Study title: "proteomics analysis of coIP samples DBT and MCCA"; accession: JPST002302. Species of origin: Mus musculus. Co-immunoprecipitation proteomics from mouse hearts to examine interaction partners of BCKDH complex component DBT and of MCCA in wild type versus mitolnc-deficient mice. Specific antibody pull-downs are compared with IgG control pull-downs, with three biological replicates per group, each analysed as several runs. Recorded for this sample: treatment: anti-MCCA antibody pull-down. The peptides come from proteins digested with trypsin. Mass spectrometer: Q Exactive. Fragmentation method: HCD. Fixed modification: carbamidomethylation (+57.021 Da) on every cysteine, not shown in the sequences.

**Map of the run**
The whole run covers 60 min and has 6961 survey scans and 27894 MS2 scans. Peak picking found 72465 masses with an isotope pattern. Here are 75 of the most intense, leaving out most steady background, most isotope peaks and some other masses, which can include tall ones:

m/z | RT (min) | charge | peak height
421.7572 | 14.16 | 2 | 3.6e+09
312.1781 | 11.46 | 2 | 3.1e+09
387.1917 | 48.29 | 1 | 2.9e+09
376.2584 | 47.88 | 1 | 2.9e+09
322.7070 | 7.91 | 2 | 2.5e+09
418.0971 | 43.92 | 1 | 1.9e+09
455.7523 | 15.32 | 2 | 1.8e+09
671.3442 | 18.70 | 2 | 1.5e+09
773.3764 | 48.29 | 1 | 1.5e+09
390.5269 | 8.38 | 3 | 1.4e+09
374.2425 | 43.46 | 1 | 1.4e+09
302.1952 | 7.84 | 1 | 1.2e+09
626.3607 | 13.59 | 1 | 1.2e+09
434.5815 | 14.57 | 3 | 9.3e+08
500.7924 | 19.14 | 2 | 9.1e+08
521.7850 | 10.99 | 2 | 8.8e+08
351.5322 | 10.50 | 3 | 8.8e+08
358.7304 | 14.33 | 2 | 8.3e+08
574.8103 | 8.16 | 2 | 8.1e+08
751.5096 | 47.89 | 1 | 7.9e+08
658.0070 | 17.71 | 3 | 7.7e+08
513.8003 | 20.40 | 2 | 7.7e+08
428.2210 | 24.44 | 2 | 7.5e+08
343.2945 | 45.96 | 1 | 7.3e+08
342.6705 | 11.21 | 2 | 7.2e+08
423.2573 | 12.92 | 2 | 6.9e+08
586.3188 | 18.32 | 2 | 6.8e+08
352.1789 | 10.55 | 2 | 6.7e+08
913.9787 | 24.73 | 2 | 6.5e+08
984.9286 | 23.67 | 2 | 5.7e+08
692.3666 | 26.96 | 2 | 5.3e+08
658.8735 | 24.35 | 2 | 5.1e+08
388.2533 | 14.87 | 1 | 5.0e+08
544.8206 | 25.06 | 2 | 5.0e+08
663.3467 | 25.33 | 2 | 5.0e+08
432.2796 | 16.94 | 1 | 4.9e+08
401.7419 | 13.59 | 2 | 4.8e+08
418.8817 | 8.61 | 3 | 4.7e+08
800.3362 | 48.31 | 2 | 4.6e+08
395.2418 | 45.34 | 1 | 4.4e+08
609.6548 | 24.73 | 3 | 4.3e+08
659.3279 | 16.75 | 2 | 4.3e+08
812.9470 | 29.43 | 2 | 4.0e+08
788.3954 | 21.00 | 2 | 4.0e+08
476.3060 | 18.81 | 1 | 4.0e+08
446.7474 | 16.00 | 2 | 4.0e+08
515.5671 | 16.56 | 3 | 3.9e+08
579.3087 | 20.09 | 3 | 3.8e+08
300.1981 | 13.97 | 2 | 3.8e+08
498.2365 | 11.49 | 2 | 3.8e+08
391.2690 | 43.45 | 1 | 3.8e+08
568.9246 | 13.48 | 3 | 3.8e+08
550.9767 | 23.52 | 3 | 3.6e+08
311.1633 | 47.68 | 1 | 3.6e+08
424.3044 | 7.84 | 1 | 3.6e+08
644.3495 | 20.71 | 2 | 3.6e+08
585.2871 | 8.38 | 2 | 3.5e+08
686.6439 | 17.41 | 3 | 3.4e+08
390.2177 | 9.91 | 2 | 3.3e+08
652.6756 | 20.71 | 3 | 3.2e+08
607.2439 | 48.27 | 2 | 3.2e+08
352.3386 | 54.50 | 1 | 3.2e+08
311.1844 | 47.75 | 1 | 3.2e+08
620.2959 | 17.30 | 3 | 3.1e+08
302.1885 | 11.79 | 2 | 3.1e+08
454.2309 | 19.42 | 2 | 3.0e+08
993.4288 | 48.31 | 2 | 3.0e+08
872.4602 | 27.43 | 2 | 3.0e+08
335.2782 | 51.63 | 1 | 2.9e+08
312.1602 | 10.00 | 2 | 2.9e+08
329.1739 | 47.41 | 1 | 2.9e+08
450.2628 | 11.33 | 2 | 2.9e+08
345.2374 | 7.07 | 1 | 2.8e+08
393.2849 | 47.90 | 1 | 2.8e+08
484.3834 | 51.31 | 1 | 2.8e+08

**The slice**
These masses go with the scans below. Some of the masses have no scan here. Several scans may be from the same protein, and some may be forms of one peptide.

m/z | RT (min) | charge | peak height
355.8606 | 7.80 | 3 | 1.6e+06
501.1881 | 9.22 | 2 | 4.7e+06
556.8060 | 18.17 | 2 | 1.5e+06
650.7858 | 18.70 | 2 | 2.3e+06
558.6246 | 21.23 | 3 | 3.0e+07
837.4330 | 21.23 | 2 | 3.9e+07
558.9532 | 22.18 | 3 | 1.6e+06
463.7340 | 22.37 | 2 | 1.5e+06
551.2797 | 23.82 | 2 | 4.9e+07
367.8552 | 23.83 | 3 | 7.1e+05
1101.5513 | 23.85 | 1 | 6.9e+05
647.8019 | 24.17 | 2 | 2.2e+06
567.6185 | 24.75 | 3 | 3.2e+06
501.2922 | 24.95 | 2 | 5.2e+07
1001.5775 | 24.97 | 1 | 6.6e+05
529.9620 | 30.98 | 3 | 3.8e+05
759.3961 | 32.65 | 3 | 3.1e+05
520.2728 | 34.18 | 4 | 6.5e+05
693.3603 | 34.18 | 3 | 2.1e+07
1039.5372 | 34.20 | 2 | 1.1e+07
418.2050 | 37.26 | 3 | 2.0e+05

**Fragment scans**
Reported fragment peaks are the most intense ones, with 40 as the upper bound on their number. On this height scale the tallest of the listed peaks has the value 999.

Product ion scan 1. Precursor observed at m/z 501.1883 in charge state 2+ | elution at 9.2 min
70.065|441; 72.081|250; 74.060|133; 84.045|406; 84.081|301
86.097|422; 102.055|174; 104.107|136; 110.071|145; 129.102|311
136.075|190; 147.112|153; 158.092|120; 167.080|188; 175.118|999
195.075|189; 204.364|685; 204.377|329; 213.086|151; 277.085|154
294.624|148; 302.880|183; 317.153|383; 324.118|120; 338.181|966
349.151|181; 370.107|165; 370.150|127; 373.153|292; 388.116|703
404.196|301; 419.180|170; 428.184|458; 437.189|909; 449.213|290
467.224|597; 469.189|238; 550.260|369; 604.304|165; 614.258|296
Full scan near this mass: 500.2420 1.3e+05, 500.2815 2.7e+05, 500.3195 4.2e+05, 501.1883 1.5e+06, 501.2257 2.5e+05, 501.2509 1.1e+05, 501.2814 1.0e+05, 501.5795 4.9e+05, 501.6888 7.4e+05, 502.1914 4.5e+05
Best candidate: [Gln->pyro-Glu]-QEM[Oxidation]M[Oxidation]EYR (prob. 99%)
Protein: Desmin (Des, P31001)
Explained peaks:
84.045  a1
102.055  imm. E
136.075  imm. Y
158.092  y1-NH3
175.118  y1
213.086  a2
324.118  b3-CH4SO
338.181  y2
370.107  b3-H2O
388.116  b3
449.213  y3-H2O
467.224  y3
469.189  prec-CH4SO 2+
550.260  y4-CH4SO
614.258  y4

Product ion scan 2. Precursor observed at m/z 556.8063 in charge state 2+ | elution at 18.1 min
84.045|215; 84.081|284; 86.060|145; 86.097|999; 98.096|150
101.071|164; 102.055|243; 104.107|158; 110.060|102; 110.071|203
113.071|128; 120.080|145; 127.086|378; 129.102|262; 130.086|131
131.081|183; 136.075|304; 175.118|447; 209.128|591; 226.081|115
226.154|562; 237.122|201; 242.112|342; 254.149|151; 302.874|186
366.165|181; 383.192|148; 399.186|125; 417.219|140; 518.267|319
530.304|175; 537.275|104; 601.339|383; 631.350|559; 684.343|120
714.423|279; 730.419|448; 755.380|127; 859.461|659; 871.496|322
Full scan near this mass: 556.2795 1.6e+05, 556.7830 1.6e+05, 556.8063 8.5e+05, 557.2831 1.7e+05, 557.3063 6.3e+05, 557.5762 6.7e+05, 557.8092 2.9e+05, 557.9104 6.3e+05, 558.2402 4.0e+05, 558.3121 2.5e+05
Best candidate: [Delta:H(2)C(2)]-QVEVLTNQR (prob. 65%)
Protein: Desmin (Des, P31001), if the peptide is right
Explained peaks:
84.045  imm. E-H2O
86.097  imm. L/I
101.071  imm. Q
102.055  imm. E
127.086  a1
175.118  y1
226.154  a2
237.122  b2-NH3
254.149  b2
366.165  b3-NH3
383.192  b3
417.219  y3
518.267  y4
631.350  y5
730.419  y6
859.461  y7

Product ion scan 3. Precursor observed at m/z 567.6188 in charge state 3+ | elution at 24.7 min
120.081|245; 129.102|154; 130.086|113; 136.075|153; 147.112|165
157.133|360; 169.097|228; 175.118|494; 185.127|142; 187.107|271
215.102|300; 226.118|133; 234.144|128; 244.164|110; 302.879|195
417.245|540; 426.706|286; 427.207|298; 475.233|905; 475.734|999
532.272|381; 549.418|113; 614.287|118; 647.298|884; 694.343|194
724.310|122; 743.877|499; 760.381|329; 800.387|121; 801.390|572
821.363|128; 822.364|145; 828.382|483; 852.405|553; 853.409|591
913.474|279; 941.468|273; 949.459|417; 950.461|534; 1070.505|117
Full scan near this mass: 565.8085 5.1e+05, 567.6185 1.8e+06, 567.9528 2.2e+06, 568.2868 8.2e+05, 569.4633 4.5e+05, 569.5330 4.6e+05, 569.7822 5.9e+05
Best candidate: VDVERDNLIDDLQ[Deamidated]R (prob. 98%)
Protein: Desmin (Des, P31001)
Explained peaks:
175.118  y1
187.107  a2
215.102  b2
417.245  y3
532.272  y4
647.298  y5
694.343  y11 2+
743.877  y12 2+
760.381  y6
800.387  a7
801.390  y13 2+
828.382  b7
913.474  a8
941.468  b8

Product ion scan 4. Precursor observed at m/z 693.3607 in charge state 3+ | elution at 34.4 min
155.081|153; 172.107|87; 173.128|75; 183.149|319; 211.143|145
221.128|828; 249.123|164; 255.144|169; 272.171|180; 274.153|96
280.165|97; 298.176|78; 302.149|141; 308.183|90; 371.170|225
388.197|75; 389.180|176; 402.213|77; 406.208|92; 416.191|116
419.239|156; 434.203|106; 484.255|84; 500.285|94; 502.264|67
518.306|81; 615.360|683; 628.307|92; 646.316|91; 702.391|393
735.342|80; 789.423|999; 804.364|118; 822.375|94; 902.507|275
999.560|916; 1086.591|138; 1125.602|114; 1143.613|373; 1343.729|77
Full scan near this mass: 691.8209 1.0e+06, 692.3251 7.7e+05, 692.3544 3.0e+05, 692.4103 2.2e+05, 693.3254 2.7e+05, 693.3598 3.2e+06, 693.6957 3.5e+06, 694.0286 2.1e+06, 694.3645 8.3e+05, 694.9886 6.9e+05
Best candidate: TFGGAPGFSLGSPLSSPVFPR (prob. 99%)
Protein: Desmin (Des, P31001)
Explained peaks:
155.081  int. PG
183.149  int. PL-CO
211.143  int. PL
221.128  a2
249.123  b2
255.144  y2-NH3
272.171  y2
280.165  int. SPL-H2O
298.176  int. SPL
302.149  int. PGF
308.183  y5 2+
389.180  int. PGFS
402.213  y3-NH3
406.208  a5
416.191  b5-H2O
419.239  y3
434.203  b5
500.285  y9 2+
502.264  int. PGFSL
518.306  y4
615.360  y5
702.391  y6
735.342  b8
789.423  y7
804.364  b9-H2O
822.375  b9
902.507  y8
999.560  y9
1086.591  y10
1125.602  y11-H2O
1143.613  y11
1343.729  y13

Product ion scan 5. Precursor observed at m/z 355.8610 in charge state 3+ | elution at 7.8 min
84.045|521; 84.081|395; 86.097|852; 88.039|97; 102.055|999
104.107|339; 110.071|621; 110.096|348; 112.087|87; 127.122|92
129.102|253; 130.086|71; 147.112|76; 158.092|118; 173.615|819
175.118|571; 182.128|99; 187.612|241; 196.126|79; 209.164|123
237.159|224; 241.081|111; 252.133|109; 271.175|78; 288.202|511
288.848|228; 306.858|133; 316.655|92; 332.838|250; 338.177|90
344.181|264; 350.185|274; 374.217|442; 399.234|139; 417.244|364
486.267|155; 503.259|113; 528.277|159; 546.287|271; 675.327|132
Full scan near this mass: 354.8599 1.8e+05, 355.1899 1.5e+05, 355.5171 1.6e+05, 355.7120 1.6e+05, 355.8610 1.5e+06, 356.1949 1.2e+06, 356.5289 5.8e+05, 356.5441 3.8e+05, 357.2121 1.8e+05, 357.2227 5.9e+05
Best candidate: [Delta:H(2)C(2)]-KVHEEEIR (prob. 70%)
Protein: Desmin (Des, P31001), if the peptide is right
Explained peaks:
84.045  imm. E-H2O
84.081  imm. K-NH3
86.097  imm. L/I
102.055  imm. E
110.071  imm. H
112.087  imm. R-NH3
127.122  a1
158.092  y1-NH3
175.118  y1
187.612  b3-NH3 2+
196.126  b3 2+
237.159  b2-NH3
252.133  b4-NH3 2+
271.175  y2-NH3
288.202  y2
316.655  b5-NH3 2+
350.185  prec-NH3 3+
374.217  b3-NH3
399.234  y3-H2O
417.244  y3
503.259  b4-NH3
528.277  y4-H2O
546.287  y4
675.327  y5

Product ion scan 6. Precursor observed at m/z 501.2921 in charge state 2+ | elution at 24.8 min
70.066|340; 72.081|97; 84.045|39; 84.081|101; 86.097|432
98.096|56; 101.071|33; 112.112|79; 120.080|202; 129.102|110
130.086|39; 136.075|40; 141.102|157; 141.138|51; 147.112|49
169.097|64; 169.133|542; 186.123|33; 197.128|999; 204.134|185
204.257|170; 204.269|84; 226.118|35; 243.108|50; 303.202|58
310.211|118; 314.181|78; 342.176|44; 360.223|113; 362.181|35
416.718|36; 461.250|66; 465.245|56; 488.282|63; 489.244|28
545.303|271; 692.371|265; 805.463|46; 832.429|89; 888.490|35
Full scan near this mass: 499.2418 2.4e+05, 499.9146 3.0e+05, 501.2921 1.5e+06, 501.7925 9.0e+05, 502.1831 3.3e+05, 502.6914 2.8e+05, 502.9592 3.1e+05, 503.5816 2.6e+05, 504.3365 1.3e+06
Best candidate: LVMLGAGGVGK (prob. 99%)
Protein: GTP-binding protein Rit1 (Rit1, P70426)
Explained peaks:
72.081  imm. V
84.081  imm. K-NH3
86.097  imm. L/I
129.102  y1-H2O
130.086  y1-NH3
147.112  y1
186.123  y2-H2O
204.134  y2
243.108  int. GAGG
303.202  y3
360.223  y4
488.282  y6
545.303  y7
888.490  y10

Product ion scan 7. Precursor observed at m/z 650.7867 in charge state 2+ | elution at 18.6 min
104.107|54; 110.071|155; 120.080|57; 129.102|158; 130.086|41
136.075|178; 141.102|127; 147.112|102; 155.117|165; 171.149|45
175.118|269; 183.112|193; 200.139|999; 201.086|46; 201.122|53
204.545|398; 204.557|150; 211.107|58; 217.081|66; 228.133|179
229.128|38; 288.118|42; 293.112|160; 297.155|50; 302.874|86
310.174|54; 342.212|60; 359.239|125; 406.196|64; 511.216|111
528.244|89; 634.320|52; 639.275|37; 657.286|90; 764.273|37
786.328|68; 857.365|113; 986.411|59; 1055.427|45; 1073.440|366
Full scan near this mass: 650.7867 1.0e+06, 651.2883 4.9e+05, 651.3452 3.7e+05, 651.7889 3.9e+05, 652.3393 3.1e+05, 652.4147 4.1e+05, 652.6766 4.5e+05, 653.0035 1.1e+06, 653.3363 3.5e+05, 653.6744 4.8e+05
Best candidate: NISEAEEW[Dioxidation]YK (prob. 90%)
Protein: Desmin (Des, P31001)
Explained peaks:
129.102  y1-H2O
130.086  y1-NH3
136.075  imm. Y
147.112  y1
183.112  int. IS-H2O
200.139  a2
201.086  int. EA
201.122  int. IS
211.107  b2-NH3
217.081  int. SE
228.133  b2
288.118  int. SEA
297.155  b3-H2O
310.174  y2
511.216  y3-NH3
528.244  y3
639.275  y4-H2O
657.286  y4
786.328  y5
857.365  y6
986.411  y7
1055.427  y8-H2O
1073.440  y8

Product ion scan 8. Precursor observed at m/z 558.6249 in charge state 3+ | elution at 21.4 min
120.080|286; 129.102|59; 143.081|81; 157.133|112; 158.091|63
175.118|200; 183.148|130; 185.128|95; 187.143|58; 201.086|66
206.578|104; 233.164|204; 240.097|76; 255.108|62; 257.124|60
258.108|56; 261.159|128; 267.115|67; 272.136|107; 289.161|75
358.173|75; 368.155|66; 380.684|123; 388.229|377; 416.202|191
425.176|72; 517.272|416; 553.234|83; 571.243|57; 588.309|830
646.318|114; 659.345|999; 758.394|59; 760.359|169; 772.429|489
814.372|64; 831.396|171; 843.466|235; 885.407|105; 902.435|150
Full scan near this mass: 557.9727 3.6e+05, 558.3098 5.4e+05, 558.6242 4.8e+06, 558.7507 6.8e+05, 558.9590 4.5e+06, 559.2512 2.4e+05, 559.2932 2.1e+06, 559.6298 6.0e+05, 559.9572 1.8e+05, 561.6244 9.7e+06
Best candidate: FLEQQNAALAAEVNR (prob. 99%)
Protein: Desmin (Des, P31001)
Explained peaks:
120.080  imm. F
143.081  int. AA
157.133  int. AL-CO
158.091  y1-NH3
175.118  y1
185.128  int. AL
201.086  int. AE
233.164  a2
240.097  int. EQ-H2O
257.124  int. QQ
258.108  int. EQ
261.159  b2
272.136  y2-NH3
289.161  y2
388.229  y3
517.272  y4
588.309  y5
646.318  b5
659.345  y6
760.359  b6
772.429  y7
814.372  b7-NH3
831.396  b7
843.466  y8
885.407  b8-NH3
902.435  b8

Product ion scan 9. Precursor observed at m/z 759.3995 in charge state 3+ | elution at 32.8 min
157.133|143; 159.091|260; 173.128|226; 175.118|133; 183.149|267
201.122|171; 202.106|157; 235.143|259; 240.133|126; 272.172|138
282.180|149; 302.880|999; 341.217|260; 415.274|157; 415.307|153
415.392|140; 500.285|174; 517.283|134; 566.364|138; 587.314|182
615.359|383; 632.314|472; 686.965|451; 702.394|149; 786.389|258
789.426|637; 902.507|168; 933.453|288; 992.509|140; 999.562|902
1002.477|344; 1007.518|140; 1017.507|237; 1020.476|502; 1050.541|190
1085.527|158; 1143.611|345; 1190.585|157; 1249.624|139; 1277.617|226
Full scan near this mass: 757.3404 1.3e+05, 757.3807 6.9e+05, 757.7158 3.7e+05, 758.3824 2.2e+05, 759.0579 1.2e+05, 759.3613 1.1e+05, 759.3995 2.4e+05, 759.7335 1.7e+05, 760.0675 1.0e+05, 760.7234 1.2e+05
Relative to scan 4, this peptide measures about 198.12 Da heavier. The peaks in common include that scan's y2, y5, y6, y7, y8, y9, y9 2+ and y11. Moved by the same mass: scan 4's b5 to 632.314 (b6 here), b8 to 933.453 (b9 here), b9 to 1020.476 (b10 here).
Best candidate: [Acetyl]-RTFGGAPGFSLGSPLSSPVFPR (prob. 60%)
Protein: Desmin (Des, P31001), if the peptide is right
Explained peaks:
173.128  int. SL-CO
175.118  y1
201.122  int. SL
272.172  y2
500.285  y9 2+
615.359  y5
632.314  b6
702.394  y6
786.389  b8
789.426  y7
902.507  y8
933.453  b9
999.562  y9
1002.477  b10-H2O
1020.476  b10
1143.611  y11
1190.585  b12
1249.624  a13
1277.617  b13

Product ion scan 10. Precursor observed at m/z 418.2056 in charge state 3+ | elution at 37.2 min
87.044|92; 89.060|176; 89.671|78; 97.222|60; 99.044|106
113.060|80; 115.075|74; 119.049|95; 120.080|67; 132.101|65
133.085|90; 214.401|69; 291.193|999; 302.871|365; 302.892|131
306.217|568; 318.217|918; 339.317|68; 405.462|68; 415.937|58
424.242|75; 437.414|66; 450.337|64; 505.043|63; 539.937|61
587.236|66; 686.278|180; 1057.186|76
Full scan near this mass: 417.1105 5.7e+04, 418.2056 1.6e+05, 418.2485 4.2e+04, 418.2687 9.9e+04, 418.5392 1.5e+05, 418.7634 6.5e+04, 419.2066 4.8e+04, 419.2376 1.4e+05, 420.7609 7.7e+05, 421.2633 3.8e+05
Best candidate: unidentified

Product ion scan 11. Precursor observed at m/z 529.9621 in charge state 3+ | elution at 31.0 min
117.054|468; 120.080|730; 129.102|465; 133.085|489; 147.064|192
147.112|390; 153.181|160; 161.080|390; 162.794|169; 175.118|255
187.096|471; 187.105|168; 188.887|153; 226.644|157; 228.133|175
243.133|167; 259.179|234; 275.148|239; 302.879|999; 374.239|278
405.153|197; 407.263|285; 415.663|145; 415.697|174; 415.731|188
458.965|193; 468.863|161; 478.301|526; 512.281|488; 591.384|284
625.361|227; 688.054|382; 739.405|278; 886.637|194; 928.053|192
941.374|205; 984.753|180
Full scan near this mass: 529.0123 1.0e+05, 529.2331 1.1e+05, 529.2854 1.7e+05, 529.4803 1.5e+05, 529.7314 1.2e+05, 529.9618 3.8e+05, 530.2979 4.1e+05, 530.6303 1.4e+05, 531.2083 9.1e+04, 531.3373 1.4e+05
Best candidate: [Delta:H(2)C(2)]-RIESLNEEIAFLK (prob. 80%)
Protein: Desmin (Des, P31001), if the peptide is right
Explained peaks:
120.080  imm. F
129.102  y1-H2O
147.112  y1
407.263  y3
478.301  y4
512.281  b4
591.384  y5
625.361  b5
739.405  b6

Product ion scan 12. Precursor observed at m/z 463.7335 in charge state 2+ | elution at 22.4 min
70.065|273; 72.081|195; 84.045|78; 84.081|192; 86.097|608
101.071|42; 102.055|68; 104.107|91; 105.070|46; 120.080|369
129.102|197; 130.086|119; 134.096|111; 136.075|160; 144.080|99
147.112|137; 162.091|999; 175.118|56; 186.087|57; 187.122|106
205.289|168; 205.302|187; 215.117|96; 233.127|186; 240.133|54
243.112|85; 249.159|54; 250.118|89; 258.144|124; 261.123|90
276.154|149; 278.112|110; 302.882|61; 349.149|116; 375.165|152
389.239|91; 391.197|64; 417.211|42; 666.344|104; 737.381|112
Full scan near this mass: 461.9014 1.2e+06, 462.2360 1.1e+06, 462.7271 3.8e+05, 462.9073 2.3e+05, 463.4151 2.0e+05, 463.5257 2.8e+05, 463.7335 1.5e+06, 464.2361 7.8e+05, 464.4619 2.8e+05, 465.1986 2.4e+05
Best candidate: [Acetyl]-FANYIEK (prob. 90%)
Protein: Desmin (Des, P31001)
Explained peaks:
84.045  imm. E-H2O
84.081  imm. K-NH3
86.097  imm. L/I
102.055  imm. E
120.080  imm. F
129.102  y1-H2O
130.086  y1-NH3
136.075  imm. Y
147.112  y1
162.091  a1
186.087  int. AN
233.127  a2
243.112  b2-H2O
250.118  int. NY-CO
258.144  y2-H2O
261.123  b2
276.154  y2
278.112  int. NY
349.149  int. ANY
375.165  b3
389.239  y3
391.197  int. NYI
666.344  y5
737.381  y6

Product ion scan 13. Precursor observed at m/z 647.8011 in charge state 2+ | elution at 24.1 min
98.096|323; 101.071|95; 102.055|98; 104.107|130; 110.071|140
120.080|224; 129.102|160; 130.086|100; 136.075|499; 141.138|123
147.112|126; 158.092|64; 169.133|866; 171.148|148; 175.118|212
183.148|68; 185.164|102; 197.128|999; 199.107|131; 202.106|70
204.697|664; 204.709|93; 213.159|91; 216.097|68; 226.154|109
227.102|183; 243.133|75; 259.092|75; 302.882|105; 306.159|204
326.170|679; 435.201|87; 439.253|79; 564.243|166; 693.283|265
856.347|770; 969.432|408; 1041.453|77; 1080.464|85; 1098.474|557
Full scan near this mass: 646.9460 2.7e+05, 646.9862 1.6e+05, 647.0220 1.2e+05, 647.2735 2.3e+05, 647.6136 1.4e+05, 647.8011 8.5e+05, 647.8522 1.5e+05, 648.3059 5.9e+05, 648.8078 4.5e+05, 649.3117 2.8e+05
Best candidate: [Delta:H(2)C(2)]-VAELYEEEMR (prob. 80%)
Protein: Desmin (Des, P31001), if the peptide is right
Explained peaks:
98.096  a1
102.055  imm. E
136.075  imm. Y
158.092  y1-NH3
169.133  a2
175.118  y1
197.128  b2
243.133  int. EL
259.092  int. EE
306.159  y2
326.170  b3
435.201  y3
439.253  b4
564.243  y4
693.283  y5
856.347  y6
969.432  y7
1080.464  y8-H2O
1098.474  y8

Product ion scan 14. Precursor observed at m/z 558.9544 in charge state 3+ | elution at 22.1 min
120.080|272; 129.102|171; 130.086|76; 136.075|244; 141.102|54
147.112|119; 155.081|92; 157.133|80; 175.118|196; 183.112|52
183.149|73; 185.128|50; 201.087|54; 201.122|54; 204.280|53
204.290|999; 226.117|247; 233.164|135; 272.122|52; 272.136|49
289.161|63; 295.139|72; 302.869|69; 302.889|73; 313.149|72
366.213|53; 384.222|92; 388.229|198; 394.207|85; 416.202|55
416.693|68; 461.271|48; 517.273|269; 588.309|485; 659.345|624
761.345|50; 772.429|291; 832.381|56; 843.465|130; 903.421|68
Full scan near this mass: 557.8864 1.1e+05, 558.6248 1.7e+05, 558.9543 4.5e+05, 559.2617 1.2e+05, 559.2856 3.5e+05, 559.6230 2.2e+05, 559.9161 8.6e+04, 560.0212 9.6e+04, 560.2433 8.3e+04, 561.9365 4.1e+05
Best candidate: FLEQ[Deamidated]QNAALAAEVNR (prob. 35%); else FLEQQ[Deamidated]NAALAAEVNR (prob. 30%); else FLEQQN[Deamidated]AALAAEVNR (prob. 30%)
Protein: Desmin (Des, P31001)
Explained peaks (best match):
120.080  imm. F
157.133  int. AL-CO
175.118  y1
185.128  int. AL
201.087  int. AE
233.164  a2
272.122  int. AAE
272.136  y2-NH3
289.161  y2
388.229  y3
517.273  y4
588.309  y5
659.345  y6
761.345  b6
772.429  y7
832.381  b7
843.465  y8
903.421  b8

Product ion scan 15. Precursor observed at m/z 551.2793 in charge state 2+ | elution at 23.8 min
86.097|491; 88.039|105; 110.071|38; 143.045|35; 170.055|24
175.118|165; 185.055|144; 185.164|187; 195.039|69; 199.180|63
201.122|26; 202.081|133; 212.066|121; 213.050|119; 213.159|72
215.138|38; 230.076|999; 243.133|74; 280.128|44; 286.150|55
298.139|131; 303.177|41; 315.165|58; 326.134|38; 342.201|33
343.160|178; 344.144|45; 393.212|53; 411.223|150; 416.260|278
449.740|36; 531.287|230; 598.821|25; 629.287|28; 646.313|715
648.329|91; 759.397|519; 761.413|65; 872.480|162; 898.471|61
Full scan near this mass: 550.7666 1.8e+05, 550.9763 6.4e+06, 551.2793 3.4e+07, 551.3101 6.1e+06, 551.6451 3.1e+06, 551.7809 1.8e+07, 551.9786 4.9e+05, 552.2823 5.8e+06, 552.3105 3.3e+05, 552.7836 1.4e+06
Best candidate: DNLIDDLQR (prob. 99%)
Protein: Desmin (Des, P31001)
Explained peaks:
86.097  imm. L/I
88.039  a1
175.118  y1
202.081  a2
212.066  b2-H2O
213.050  b2-NH3
230.076  b2
286.150  y2-NH3
303.177  y2
315.165  a3
326.134  b3-NH3
342.201  int. LID
343.160  b3
344.144  int. IDD
416.260  y3
531.287  y4
629.287  y5-NH3
646.313  y5
759.397  y6
872.480  y7

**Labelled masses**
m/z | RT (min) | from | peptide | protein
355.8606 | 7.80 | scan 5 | [Delta:H(2)C(2)]-KVHEEEIR (uncertain) | Des, if the peptide is right
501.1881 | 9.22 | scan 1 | [Gln->pyro-Glu]-QEM[Oxidation]M[Oxidation]EYR | Des
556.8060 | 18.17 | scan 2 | [Delta:H(2)C(2)]-QVEVLTNQR (uncertain) | Des, if the peptide is right
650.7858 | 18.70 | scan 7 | NISEAEEW[Dioxidation]YK | Des
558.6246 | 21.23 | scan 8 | FLEQQNAALAAEVNR | Des
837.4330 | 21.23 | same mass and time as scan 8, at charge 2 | FLEQQNAALAAEVNR | Des
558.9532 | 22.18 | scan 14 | FLEQ[Deamidated]QNAALAAEVNR (site uncertain) | Des
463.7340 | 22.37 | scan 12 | [Acetyl]-FANYIEK | Des
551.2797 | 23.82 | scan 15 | DNLIDDLQR | Des
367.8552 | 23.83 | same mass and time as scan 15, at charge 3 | DNLIDDLQR | Des
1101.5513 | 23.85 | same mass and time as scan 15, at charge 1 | DNLIDDLQR | Des
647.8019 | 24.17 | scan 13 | [Delta:H(2)C(2)]-VAELYEEEMR (uncertain) | Des, if the peptide is right
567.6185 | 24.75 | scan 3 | VDVERDNLIDDLQ[Deamidated]R | Des
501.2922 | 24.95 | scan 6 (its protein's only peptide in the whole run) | LVMLGAGGVGK | Rit1 (rests on one peptide)
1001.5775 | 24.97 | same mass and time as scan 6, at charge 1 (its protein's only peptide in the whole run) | LVMLGAGGVGK | Rit1 (rests on one peptide)
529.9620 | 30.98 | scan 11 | [Delta:H(2)C(2)]-RIESLNEEIAFLK (uncertain) | Des, if the peptide is right
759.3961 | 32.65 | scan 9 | [Acetyl]-RTFGGAPGFSLGSPLSSPVFPR (uncertain) | Des, if the peptide is right
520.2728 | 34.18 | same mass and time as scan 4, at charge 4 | TFGGAPGFSLGSPLSSPVFPR | Des
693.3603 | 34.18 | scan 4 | TFGGAPGFSLGSPLSSPVFPR | Des
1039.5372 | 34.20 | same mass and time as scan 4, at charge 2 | TFGGAPGFSLGSPLSSPVFPR | Des
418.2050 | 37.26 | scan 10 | unassigned | -

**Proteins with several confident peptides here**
- Scans 1, 3, 4, 7, 8, 12, 14 and 15: 7 peptides of Desmin (Des, P31001). These scans cover residues 17-37, 118-124, 127-141, 175-188, 287-296 and 318-324 of its 469 residues. Scans 2, 5, 9, 11 and 13 may belong here too.